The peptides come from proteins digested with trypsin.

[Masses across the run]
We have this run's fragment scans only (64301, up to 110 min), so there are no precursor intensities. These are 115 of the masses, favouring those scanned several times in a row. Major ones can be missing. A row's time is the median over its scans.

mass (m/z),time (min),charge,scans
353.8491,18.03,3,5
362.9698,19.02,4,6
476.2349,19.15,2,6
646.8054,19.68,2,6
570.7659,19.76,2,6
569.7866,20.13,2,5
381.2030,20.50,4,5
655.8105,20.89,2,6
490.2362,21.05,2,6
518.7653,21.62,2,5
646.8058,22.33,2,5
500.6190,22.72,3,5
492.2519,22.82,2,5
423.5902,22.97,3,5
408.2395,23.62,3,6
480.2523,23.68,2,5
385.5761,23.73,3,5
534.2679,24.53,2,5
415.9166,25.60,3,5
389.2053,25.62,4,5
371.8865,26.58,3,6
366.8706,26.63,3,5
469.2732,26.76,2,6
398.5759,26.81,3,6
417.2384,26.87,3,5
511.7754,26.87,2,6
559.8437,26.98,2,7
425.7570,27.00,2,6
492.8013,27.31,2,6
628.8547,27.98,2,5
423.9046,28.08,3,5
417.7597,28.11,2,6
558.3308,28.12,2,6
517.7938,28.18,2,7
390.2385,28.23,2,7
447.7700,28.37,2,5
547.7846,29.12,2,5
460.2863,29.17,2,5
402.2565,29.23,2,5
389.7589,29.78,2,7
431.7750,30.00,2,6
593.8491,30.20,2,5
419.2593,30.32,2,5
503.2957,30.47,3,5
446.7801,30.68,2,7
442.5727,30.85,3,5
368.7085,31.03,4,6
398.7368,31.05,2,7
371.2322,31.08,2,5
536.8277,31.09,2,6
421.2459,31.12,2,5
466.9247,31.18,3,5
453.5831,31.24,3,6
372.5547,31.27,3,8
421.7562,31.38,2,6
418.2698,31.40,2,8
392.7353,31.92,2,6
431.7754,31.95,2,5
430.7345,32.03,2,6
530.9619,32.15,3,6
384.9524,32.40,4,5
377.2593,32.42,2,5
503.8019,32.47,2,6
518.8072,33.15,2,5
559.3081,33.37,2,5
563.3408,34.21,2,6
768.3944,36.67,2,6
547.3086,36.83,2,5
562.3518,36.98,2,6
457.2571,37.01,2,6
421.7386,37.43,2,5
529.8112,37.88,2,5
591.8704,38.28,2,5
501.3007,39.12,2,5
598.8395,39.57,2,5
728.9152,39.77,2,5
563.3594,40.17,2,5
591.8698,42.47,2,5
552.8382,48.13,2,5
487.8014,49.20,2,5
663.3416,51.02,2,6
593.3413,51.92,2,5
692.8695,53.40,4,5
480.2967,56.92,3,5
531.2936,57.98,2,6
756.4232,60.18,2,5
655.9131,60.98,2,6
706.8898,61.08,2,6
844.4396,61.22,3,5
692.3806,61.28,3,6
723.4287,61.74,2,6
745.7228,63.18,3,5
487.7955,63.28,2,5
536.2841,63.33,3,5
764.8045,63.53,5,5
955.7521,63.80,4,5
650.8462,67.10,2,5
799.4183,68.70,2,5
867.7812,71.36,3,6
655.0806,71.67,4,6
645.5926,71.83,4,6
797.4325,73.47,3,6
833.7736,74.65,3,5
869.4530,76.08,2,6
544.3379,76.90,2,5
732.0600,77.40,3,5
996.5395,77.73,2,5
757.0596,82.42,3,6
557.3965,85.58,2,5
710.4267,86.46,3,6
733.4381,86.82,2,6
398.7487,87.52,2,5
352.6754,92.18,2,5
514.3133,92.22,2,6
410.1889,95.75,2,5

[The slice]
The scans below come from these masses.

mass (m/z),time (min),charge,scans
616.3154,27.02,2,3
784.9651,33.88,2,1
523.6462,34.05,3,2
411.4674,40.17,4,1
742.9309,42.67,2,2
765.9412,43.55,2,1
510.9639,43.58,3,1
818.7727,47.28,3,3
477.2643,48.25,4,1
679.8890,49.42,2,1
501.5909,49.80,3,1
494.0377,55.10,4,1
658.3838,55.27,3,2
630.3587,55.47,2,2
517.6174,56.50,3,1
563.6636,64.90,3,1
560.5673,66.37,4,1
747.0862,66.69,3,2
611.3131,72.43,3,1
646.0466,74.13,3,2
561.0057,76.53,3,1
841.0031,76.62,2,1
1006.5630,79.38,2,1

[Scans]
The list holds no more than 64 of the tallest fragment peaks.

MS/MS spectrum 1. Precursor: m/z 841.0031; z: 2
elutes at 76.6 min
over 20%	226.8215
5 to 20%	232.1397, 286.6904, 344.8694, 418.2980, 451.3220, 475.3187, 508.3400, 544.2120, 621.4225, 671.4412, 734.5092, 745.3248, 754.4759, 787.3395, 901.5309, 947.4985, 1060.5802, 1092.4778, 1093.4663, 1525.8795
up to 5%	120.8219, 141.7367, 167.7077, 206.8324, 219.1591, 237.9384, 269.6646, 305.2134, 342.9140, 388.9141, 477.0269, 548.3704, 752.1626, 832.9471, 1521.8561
Best match: [+304.2071]-LEDDGILIGK[+304.2071] - uncertain; else [+304.2071]-LEDDGILLGK[+304.2071] - uncertain
Assignments (best match):
ion	m/z
tag ion	305.2134
b1	418.2980
y1	451.3220
y2	508.3400
y3	621.4225
y4	734.5092
b6	947.4985
b7	1060.5802

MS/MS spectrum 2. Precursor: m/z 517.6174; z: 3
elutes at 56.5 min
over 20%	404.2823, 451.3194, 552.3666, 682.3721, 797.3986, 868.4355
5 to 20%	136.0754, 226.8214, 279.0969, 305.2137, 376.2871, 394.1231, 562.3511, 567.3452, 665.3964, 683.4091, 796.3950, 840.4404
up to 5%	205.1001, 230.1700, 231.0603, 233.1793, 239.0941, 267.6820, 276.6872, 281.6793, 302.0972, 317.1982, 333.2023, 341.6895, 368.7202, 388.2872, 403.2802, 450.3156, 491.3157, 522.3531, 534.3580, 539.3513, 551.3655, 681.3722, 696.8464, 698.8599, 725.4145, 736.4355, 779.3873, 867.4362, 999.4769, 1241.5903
Best match: [+304.2071]-VYDDAMTK[+304.2071] - secure
Assignments:
ion	m/z
imm. Y	136.0754
internal DD	231.0603
y2-18(2+)	267.6820
y2(2+)	276.6872
internal YD	279.0969
internal DDA	302.0972
tag ion	305.2137
y3-18(2+)	333.2023
y4-18(2+)	368.7202
a1	376.2871
internal YDD	394.1231
b1	404.2823
y1	451.3194
y2-18	534.3580
a2	539.3513
y2	552.3666
b2	567.3452
y3-18	665.3964
b3	682.3721
y3	683.4091
y4-18	736.4355
b4-18	779.3873
b4	797.3986
a5	840.4404
b5	868.4355
b6	999.4769

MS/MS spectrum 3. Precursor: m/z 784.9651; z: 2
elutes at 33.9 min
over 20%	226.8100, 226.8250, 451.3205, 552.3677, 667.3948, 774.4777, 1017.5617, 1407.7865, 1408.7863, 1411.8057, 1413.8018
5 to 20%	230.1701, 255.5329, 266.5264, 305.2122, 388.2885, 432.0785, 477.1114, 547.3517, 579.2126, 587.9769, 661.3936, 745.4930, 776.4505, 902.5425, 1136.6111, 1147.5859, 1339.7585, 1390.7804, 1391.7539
Best match: [+304.2071]-AERIAGDTK[+304.2071] - secure
Assignments:
ion	m/z
tag ion	305.2122
y1	451.3205
y2	552.3677
b3	661.3936
y3	667.3948
b4	774.4777
precursor-17(2+)	776.4505
b6	902.5425
b7	1017.5617

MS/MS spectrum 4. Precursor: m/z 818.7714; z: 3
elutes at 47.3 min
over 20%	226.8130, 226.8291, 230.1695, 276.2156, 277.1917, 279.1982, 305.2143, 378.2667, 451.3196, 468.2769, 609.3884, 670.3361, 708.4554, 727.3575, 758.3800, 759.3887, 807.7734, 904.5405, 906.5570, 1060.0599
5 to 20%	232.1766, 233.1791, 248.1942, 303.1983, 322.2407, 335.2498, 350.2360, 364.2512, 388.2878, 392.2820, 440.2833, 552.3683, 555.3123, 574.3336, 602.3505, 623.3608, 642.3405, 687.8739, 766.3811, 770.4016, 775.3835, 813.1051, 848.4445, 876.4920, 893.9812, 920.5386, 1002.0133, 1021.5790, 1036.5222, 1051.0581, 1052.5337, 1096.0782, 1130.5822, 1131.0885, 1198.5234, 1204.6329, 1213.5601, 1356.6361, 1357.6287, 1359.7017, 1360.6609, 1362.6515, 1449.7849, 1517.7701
Best match: no reliable match

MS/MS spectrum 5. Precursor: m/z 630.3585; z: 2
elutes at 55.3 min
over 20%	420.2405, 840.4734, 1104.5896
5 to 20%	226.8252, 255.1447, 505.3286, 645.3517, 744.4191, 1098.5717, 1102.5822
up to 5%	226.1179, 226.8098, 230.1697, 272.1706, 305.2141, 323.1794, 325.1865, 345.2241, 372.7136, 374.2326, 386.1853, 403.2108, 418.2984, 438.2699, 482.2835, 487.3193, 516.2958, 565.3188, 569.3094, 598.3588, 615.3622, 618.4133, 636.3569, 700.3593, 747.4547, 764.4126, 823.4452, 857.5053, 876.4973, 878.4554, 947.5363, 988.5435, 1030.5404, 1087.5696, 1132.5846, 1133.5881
Best match: [+304.2071]-DPQVIMPR - secure
Assignments:
ion	m/z
internal PQ	226.1179
y2-17	255.1447
y2	272.1706
tag ion	305.2141
internal PQV	325.1865
y3-17	386.1853
y3	403.2108
b1	420.2405
internal PQVI	438.2699
y4	516.2958
internal PQVIM	569.3094
y5	615.3622
b3	645.3517
b4	744.4191
y7-17	823.4452
y7	840.4734
b5	857.5053
b6	988.5435
Probably mixed in: [+304.2071]-LSLEEANQAM[+15.9949]HGLR (3+), giving y3 345.2241, y4 482.2835, b2 505.3286, b3 618.4133, y6 700.3593, b4 747.4547, b5 876.4973, b6 947.5363

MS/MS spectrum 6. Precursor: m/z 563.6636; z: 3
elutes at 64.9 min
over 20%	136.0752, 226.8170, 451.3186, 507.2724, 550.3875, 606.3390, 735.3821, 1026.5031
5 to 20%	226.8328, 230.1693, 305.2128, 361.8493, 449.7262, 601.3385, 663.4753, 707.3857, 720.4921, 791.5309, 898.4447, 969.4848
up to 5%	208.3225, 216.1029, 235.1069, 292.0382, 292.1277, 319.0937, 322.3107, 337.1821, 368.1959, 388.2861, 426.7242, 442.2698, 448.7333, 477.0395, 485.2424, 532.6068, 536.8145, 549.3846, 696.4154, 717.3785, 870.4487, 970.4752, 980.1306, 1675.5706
Best match: [+304.2071]-SDVEYAGLVK[+304.2071] - secure
Assignments:
ion	m/z
imm. Y	136.0752
internal YA	235.1069
internal YAG	292.1277
tag ion	305.2128
y1	451.3186
b2	507.2724
y2	550.3875
b3	606.3390
y3	663.4753
a4	707.3857
b4-18	717.3785
y4	720.4921
b4	735.3821
y5	791.5309
a5	870.4487
b5	898.4447
b6	969.4848
b7	1026.5031

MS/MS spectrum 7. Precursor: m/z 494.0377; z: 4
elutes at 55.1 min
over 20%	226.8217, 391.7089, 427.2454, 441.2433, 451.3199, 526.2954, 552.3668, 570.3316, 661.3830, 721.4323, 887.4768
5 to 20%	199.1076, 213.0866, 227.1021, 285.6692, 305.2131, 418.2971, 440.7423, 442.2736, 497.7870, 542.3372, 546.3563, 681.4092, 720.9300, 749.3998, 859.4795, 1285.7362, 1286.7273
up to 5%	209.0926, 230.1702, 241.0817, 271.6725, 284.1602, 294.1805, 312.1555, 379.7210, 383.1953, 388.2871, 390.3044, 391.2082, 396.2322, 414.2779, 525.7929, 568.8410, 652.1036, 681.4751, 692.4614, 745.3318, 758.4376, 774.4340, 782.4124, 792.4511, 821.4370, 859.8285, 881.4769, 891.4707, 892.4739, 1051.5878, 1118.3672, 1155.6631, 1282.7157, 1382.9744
Best match: [+304.2071]-HQPDVIGLQETK[+304.2071] - secure
Assignments:
ion	m/z
internal PD	213.0866
b2(2+)	285.6692
tag ion	305.2131
internal PDV	312.1555
b4-17(2+)	383.1953
b4(2+)	391.7089
y4-18(2+)	396.2322
a1	414.2779
b5(2+)	441.2433
b1	442.2736
y1	451.3199
b6(2+)	497.7870
b7(2+)	526.2954
a2	542.3372
y2	552.3668
b2	570.3316
y3	681.4092
b4	782.4124
b5	881.4769
b7	1051.5878

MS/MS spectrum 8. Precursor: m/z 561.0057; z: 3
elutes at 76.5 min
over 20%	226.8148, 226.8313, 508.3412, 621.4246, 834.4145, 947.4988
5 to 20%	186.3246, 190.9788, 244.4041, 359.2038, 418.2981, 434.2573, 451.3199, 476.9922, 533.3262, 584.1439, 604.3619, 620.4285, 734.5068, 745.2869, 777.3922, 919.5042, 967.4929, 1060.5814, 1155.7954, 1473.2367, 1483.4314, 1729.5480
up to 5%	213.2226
Best match: [+304.2071]-LEDDGILIGK[+304.2071] - uncertain; else [+304.2071]-LEDDGILLGK[+304.2071] - uncertain
Assignments (best match):
ion	m/z
b1	418.2981
y1	451.3199
y2	508.3412
y3	621.4246
y4	734.5068
b4	777.3922
b5	834.4145
a6	919.5042
b6	947.4988
b7	1060.5814

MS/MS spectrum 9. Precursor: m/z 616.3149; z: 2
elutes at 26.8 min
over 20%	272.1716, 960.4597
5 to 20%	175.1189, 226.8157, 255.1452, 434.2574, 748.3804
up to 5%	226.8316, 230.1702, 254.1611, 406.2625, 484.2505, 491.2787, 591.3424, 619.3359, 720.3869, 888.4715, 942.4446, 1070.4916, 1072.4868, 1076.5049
Best match: [+304.2071]-EGQEPDPR - secure
Assignments:
ion	m/z
y1	175.1189
y2-18	254.1611
y2-17	255.1452
y2	272.1716
a1	406.2625
b1	434.2574
y4	484.2505
b2	491.2787
a3	591.3424
b3	619.3359
a4	720.3869
b4	748.3804
b6-18	942.4446
b6	960.4597

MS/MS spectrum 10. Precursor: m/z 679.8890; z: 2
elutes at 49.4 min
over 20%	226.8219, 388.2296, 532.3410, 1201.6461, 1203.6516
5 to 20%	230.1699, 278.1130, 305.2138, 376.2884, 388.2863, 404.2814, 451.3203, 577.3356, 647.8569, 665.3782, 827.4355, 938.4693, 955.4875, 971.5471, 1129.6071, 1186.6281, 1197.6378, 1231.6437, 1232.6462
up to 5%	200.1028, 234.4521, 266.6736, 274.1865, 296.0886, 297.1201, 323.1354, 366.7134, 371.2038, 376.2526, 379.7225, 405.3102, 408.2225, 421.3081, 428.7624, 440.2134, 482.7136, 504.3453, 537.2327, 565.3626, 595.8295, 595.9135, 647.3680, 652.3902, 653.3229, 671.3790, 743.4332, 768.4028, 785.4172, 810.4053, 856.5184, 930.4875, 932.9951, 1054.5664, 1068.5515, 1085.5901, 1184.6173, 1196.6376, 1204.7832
Best match: [+304.2071]-VQPNLDNVR - secure
Assignments:
ion	m/z
y2	274.1865
tag ion	305.2138
y3-17	371.2038
a1	376.2884
y3	388.2296
b1	404.2814
internal PNLD	440.2134
a2	504.3453
b2	532.3410
internal PNLDNV	653.3229
precursor-17(2+)	671.3790
b4	743.4332
y7-17	810.4053
y7	827.4355
b5	856.5184
y8-17	938.4693
y8	955.4875
b6	971.5471
b7	1085.5901

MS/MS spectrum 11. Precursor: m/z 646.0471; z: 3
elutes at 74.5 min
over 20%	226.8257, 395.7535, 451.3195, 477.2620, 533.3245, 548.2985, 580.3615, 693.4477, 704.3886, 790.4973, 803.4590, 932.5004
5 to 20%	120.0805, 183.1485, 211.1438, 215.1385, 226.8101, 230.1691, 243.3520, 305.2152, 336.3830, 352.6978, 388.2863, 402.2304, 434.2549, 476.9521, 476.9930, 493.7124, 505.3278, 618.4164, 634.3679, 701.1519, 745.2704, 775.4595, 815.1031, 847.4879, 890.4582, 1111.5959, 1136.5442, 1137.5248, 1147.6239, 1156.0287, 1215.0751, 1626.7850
Best match: [+304.2071]-GN[+0.9840]AVGVELTPLEK[+304.2071] - secure
Assignments:
ion	m/z
internal PL-28	183.1485
internal PL	211.1438
internal LT	215.1385
tag ion	305.2152
y4(2+)	395.7535
y1	451.3195
b2	477.2620
b3	548.2985
y2	580.3615
y3	693.4477
b5	704.3886
a6	775.4595
y4	790.4973
b6	803.4590
b7	932.5004

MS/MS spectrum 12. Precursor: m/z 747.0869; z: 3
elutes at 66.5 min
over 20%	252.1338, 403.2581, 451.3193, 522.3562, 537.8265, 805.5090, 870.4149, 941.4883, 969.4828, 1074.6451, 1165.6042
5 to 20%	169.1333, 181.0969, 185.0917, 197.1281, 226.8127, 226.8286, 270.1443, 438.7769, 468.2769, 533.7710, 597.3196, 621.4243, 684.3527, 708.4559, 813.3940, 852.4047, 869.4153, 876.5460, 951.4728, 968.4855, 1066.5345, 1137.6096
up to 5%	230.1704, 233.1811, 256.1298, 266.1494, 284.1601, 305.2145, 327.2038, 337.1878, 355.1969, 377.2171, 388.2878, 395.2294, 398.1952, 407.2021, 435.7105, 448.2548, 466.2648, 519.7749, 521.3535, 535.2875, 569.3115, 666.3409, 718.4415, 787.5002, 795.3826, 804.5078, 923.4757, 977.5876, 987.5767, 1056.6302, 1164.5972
Best match: [+304.2071]-YESEGVPVPTAPSVAK[+304.2071] - secure
Assignments:
ion	m/z
internal VP-28	169.1333
internal PS	185.0917
internal VP	197.1281
internal PTA-18	252.1338
internal APS	256.1298
internal PSV-18	266.1494
internal PTA	270.1443
internal PSV	284.1601
tag ion	305.2145
internal APSV	355.1969
internal PVPT	395.2294
y5(2+)	403.2581
y6(2+)	438.7769
y1	451.3193
internal PVPTA	466.2648
b1	468.2769
y2	522.3562
y8(2+)	537.8265
b2	597.3196
y3	621.4243
b3-18	666.3409
b3	684.3527
y4	708.4559
y5-18	787.5002
b4-18	795.3826
y5	805.5090
b4	813.3940
b5-18	852.4047
b5	870.4149
y6	876.5460
a6	941.4883
b6-18	951.4728
b6	969.4828
y7	977.5876
y8-18	1056.6302
b7	1066.5345
y8	1074.6451
a8	1137.6096
b8	1165.6042

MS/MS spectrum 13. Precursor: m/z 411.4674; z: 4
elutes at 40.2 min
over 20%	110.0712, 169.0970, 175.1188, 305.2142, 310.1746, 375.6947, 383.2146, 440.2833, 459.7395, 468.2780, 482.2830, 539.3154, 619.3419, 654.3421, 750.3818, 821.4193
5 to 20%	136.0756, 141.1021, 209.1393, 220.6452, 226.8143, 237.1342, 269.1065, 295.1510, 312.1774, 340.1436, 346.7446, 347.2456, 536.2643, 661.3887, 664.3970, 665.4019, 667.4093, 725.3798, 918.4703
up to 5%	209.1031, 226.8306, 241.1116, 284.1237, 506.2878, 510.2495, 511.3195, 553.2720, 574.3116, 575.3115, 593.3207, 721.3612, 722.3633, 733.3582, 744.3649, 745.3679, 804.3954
Best match: [+304.2071]-YADAPAMHVAHR - secure
Assignments:
ion	m/z
imm. H	110.0712
imm. Y	136.0756
internal AP-28	141.1021
internal AP	169.0970
y1	175.1188
internal AH	209.1031
internal HV-28	209.1393
internal HV	237.1342
internal MH-28	241.1116
internal MH	269.1065
internal DAP	284.1237
y2-17	295.1510
tag ion	305.2142
y5(2+)	310.1746
y2	312.1774
internal AMH	340.1436
y6(2+)	375.6947
y3	383.2146
a1	440.2833
y8(2+)	459.7395
b1	468.2780
y4	482.2830
a2	511.3195
internal PAMHV	536.2643
b2	539.3154
y5	619.3419
b3	654.3421
b4	725.3798
y6-17	733.3582
y6	750.3818
y7-17	804.3954
y7	821.4193
y8	918.4703

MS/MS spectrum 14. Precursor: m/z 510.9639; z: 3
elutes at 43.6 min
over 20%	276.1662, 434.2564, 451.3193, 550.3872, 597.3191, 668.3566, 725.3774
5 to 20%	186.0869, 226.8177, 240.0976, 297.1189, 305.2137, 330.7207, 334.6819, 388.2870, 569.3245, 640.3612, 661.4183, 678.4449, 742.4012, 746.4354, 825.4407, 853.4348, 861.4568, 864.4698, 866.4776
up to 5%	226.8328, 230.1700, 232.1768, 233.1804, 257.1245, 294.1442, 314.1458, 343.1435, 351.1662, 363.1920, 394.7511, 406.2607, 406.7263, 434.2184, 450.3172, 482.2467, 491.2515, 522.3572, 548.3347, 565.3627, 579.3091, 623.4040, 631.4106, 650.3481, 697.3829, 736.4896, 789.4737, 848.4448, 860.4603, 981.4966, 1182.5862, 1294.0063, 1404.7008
Best match: [+304.2071]-EYAGQQVK[+304.2071] - secure
Assignments:
ion	m/z
internal GQ	186.0869
internal QQ	257.1245
tag ion	305.2137
internal GQQ	314.1458
a1	406.2607
b1	434.2564
y1	451.3193
y2	550.3872
a2	569.3245
b2-18	579.3091
b2	597.3191
a3	640.3612
b3-18	650.3481
y3-17	661.4183
b3	668.3566
y3	678.4449
a4	697.3829
b4	725.3774
y4-17	789.4737
a5	825.4407
b5	853.4348
b6	981.4966

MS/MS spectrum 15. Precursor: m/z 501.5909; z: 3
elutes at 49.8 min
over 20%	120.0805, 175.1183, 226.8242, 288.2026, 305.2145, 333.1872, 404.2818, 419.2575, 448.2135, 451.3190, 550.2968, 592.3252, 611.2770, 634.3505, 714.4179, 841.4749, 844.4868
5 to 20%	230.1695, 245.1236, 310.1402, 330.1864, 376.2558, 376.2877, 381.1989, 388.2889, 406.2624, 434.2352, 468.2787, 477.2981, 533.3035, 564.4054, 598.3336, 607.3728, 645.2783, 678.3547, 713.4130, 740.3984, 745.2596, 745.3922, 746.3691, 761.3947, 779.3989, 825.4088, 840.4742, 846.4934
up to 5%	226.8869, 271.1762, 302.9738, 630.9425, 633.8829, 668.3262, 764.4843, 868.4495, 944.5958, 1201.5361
Best match: [+304.2071]-NMQTLYN[+0.9840]TGR - secure
Assignments:
ion	m/z
y1	175.1183
tag ion	305.2145
y3	333.1872
b1	419.2575
y4	448.2135
b2	550.2968
y5	611.2770
b3	678.3547
b4-18	761.3947
b4	779.3989
y7	825.4088

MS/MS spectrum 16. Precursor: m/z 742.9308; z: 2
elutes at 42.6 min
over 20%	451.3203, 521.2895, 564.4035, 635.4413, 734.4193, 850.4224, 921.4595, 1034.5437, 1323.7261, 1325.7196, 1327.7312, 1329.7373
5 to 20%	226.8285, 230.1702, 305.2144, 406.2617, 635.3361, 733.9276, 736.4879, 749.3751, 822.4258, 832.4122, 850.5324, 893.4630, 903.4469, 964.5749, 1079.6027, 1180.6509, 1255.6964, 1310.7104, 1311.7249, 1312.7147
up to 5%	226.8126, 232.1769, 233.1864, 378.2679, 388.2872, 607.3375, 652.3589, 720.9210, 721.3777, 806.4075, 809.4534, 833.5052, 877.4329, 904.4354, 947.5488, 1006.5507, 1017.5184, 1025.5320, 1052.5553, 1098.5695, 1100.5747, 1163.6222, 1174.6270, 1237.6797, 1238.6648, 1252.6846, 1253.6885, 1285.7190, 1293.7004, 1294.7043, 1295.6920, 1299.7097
Best match: [+304.2071]-TDNNTALK[+304.2071] - secure
Assignments:
ion	m/z
tag ion	305.2144
a1	378.2679
b1	406.2617
y1	451.3203
b2	521.2895
y2	564.4035
a3	607.3375
b3	635.3361
y3	635.4413
a4	721.3777
precursor-18(2+)	733.9276
precursor-17(2+)	734.4193
y4	736.4879
b4	749.3751
a5	822.4258
b5-18	832.4122
y5-17	833.5052
b5	850.4224
y5	850.5324
a6	893.4630
b6-18	903.4469
b6-17	904.4354
b6	921.4595
y6-17	947.5488
y6	964.5749
a7	1006.5507
b7-17	1017.5184
b7	1034.5437
y7	1079.6027

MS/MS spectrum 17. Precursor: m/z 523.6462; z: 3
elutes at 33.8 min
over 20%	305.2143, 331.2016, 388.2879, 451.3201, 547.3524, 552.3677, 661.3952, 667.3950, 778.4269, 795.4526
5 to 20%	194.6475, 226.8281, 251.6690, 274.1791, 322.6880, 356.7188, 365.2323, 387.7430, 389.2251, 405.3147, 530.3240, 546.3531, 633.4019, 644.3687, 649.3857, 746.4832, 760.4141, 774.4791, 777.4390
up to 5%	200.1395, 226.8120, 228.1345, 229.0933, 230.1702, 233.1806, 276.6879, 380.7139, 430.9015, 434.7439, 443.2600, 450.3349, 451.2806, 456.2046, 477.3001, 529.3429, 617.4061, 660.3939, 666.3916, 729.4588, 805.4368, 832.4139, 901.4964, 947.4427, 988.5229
Same neutral mass as scan 3, in a different charge state and at about the same time. The peaks in common include scan 3's b3, b4, y1, y2 and y3.
Best match: [+304.2071]-AERIAGDTK[+304.2071] - probable
Assignments:
ion	m/z
y2(2+)	276.6879
tag ion	305.2143
b3-17(2+)	322.6880
b3(2+)	331.2016
b4(2+)	387.7430
y5-18(2+)	389.2251
b6-17(2+)	443.2600
y1	451.3201
a2	477.3001
y2	552.3677
a3	633.4019
b3-17	644.3687
y3-18	649.3857
b3	661.3952
y3	667.3950
a4	746.4832
b4	774.4791
y5-18	777.4390
y5-17	778.4269
y5	795.4526

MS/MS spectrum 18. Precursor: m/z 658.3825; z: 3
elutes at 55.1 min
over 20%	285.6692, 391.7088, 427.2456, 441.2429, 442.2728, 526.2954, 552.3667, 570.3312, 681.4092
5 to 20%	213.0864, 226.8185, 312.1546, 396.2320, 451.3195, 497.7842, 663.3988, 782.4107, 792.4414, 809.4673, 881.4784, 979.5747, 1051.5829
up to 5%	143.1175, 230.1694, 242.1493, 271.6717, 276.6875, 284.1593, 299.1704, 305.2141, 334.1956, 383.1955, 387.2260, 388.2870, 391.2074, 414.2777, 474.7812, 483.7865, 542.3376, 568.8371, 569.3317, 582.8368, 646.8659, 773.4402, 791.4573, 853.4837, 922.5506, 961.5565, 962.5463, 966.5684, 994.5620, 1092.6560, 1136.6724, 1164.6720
The same neutral mass as scan 7, at another charge and at about the same time. The peaks in common include scan 7's b5, b5(2+), b6(2+), b7, b7(2+), y1, y2 and y3.
Best match: [+304.2071]-HQPDVIGLQETK[+304.2071] - secure
Assignments:
ion	m/z
internal PD	213.0864
internal LQ	242.1493
y2(2+)	276.6875
b2(2+)	285.6692
internal GLQ	299.1704
tag ion	305.2141
internal PDV	312.1546
b3(2+)	334.1956
b4-17(2+)	383.1955
b4(2+)	391.7088
y4-18(2+)	396.2320
a1	414.2777
b5(2+)	441.2429
b1	442.2728
y1	451.3195
b6(2+)	497.7842
b7(2+)	526.2954
a2	542.3376
y2	552.3667
b2	570.3312
b8(2+)	582.8368
b9(2+)	646.8659
y3-18	663.3988
y3	681.4092
b4	782.4107
y4-18	791.4573
y4-17	792.4414
y4	809.4673
a5	853.4837
b5	881.4784
y5	922.5506
y6-18	961.5565
y6-17	962.5463
a6	966.5684
y6	979.5747
b6	994.5620
b7	1051.5829
y7	1092.6560
a8	1136.6724
b8	1164.6720

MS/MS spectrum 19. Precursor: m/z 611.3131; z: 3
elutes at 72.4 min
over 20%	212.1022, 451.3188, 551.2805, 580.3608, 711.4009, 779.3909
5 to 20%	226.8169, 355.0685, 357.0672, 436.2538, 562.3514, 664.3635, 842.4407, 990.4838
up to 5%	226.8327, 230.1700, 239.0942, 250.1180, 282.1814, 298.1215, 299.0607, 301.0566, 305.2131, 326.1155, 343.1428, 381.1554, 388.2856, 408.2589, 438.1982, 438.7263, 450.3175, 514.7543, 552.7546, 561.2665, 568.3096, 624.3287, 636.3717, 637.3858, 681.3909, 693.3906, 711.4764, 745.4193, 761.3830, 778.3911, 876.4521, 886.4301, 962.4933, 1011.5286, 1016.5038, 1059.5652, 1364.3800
Best match: [+304.2071]-MDLDPNMMEK[+304.2071] - secure
Assignments:
ion	m/z
internal PN	212.1022
tag ion	305.2131
internal PNM	343.1428
a1	408.2589
b1	436.2538
y1	451.3188
b2	551.2805
y2-18	562.3514
y2	580.3608
a3	636.3717
b3	664.3635
y3-18	693.3906
y3	711.4009
b4-18	761.3830
b4	779.3909
y4	842.4407
a6	962.4933
b6	990.4838

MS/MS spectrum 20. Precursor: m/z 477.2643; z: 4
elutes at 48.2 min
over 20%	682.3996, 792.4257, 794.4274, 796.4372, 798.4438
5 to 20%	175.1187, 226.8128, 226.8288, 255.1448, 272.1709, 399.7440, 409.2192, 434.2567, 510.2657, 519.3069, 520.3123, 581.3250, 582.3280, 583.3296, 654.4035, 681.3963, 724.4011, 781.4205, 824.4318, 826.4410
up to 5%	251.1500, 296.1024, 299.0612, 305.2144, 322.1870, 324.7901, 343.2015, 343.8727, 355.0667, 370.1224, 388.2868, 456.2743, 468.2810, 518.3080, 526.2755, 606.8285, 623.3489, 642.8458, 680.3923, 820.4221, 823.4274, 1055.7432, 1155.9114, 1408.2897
Best match: IHDK[+304.2071]PSTEAITSFR - probable
Assignments:
ion	m/z
y1	175.1187
b2	251.1500
tag ion	305.2144
y2	322.1870
b4(2+)	399.7440
y3	409.2192
y4	510.2657
b8(2+)	606.8285
y5	623.3489
y7	823.4274

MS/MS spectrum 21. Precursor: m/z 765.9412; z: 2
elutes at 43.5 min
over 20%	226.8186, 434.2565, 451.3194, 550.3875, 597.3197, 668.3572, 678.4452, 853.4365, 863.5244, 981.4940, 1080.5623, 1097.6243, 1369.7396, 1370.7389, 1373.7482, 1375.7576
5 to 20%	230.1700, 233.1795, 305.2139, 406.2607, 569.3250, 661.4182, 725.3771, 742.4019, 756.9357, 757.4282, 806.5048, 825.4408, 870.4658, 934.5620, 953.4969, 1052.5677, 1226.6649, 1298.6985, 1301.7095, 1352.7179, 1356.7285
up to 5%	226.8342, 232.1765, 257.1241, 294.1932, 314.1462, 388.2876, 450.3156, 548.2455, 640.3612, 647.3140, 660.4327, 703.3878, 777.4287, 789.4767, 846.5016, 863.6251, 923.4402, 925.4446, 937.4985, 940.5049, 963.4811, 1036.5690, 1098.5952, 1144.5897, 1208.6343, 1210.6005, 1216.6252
Same neutral mass as scan 14, in a different charge state and at about the same time. Recurring here: scan 14's b2, b3, b4, b5, b6, y1, y2 and y3.
Best match: [+304.2071]-EYAGQQVK[+304.2071] - secure
Assignments:
ion	m/z
internal QQ	257.1241
tag ion	305.2139
internal GQQ	314.1462
a1	406.2607
b1	434.2565
y1	451.3194
y2	550.3875
a2	569.3250
b2	597.3197
a3	640.3612
y3-18	660.4327
y3-17	661.4182
b3	668.3572
y3	678.4452
b4	725.3771
precursor-18(2+)	756.9357
precursor-17(2+)	757.4282
y4-17	789.4767
y4	806.5048
a5	825.4408
y5-17	846.5016
b5	853.4365
y5	863.5244
y6	934.5620
a6	953.4969
b6-18	963.4811
b6	981.4940
a7	1052.5677
b7	1080.5623
y7	1097.6243

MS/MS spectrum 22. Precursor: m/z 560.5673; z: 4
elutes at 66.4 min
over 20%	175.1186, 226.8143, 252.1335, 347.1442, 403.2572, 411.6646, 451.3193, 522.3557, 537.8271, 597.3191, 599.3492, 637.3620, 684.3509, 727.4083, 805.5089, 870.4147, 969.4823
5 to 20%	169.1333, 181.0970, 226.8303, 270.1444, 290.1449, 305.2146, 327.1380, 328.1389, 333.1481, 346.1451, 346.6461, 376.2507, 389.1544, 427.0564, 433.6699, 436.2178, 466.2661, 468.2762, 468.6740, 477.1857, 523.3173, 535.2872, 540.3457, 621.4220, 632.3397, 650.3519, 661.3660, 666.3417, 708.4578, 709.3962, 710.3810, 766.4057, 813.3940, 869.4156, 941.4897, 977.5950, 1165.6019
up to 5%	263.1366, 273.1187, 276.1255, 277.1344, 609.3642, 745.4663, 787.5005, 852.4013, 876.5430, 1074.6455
Same neutral mass as scan 12, at another charge and at about the same time. The peaks in common include scan 12's y3, y4, y5, y5(2+), y6, y7, y8 and y8(2+).
Best match: [+304.2071]-YESEGVPVPTAPSVAK[+304.2071] - secure
Assignments:
ion	m/z
internal PTA-18	252.1335
internal PTA	270.1444
tag ion	305.2146
y5(2+)	403.2572
y1	451.3193
internal PVPTA	466.2661
b1	468.2762
y2	522.3557
y8(2+)	537.8271
b2	597.3191
y3	621.4220
b3-18	666.3417
b3	684.3509
y4	708.4578
y5-18	787.5005
y5	805.5089
b4	813.3940
b5-18	852.4013
b5	870.4147
y6	876.5430
a6	941.4897
b6	969.4823
y7	977.5950
y8	1074.6455
b8	1165.6019

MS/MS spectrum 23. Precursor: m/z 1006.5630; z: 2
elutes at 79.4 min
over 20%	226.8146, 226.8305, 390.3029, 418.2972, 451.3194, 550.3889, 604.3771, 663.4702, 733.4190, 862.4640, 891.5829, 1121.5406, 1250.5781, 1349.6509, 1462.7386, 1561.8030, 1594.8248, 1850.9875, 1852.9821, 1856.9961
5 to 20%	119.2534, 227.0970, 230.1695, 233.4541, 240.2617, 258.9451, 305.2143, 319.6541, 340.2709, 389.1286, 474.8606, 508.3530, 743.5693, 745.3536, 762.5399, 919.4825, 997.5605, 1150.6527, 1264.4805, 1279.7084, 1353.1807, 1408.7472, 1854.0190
Best match: [+304.2071]-IWEEGSDEVLVK[+304.2071] - secure
Assignments:
ion	m/z
tag ion	305.2143
internal EGSD	389.1286
a1	390.3029
b1	418.2972
y1	451.3194
y2	550.3889
b2	604.3771
y3	663.4702
b3	733.4190
y4	762.5399
b4	862.4640
y5	891.5829
b5	919.4825
precursor-18(2+)	997.5605
b7	1121.5406
y8	1150.6527
b8	1250.5781
y9	1279.7084
b9	1349.6509
y10	1408.7472
b10	1462.7386
b11	1561.8030
y11	1594.8248

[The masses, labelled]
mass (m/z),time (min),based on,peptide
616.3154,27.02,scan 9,[+304.2071]-EGQEPDPR
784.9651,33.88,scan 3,[+304.2071]-AERIAGDTK[+304.2071]
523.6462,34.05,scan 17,[+304.2071]-AERIAGDTK[+304.2071]
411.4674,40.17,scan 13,[+304.2071]-YADAPAMHVAHR
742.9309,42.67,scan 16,[+304.2071]-TDNNTALK[+304.2071]
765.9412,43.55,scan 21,[+304.2071]-EYAGQQVK[+304.2071]
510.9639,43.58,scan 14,[+304.2071]-EYAGQQVK[+304.2071]
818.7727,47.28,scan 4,not assigned
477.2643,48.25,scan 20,IHDK[+304.2071]PSTEAITSFR
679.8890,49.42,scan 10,[+304.2071]-VQPNLDNVR
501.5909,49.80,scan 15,[+304.2071]-NMQTLYN[+0.9840]TGR
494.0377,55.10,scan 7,[+304.2071]-HQPDVIGLQETK[+304.2071]
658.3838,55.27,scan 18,[+304.2071]-HQPDVIGLQETK[+304.2071]
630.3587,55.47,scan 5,[+304.2071]-DPQVIMPR
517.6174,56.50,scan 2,[+304.2071]-VYDDAMTK[+304.2071]
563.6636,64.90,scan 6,[+304.2071]-SDVEYAGLVK[+304.2071]
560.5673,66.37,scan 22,[+304.2071]-YESEGVPVPTAPSVAK[+304.2071]
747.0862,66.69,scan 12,[+304.2071]-YESEGVPVPTAPSVAK[+304.2071]
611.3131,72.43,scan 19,[+304.2071]-MDLDPNMMEK[+304.2071]
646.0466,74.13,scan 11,[+304.2071]-GN[+0.9840]AVGVELTPLEK[+304.2071]
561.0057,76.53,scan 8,[+304.2071]-LEDDGILIGK[+304.2071] (I or L uncertain)
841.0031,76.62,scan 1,[+304.2071]-LEDDGILIGK[+304.2071] (I or L uncertain)
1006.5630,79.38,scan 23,[+304.2071]-IWEEGSDEVLVK[+304.2071]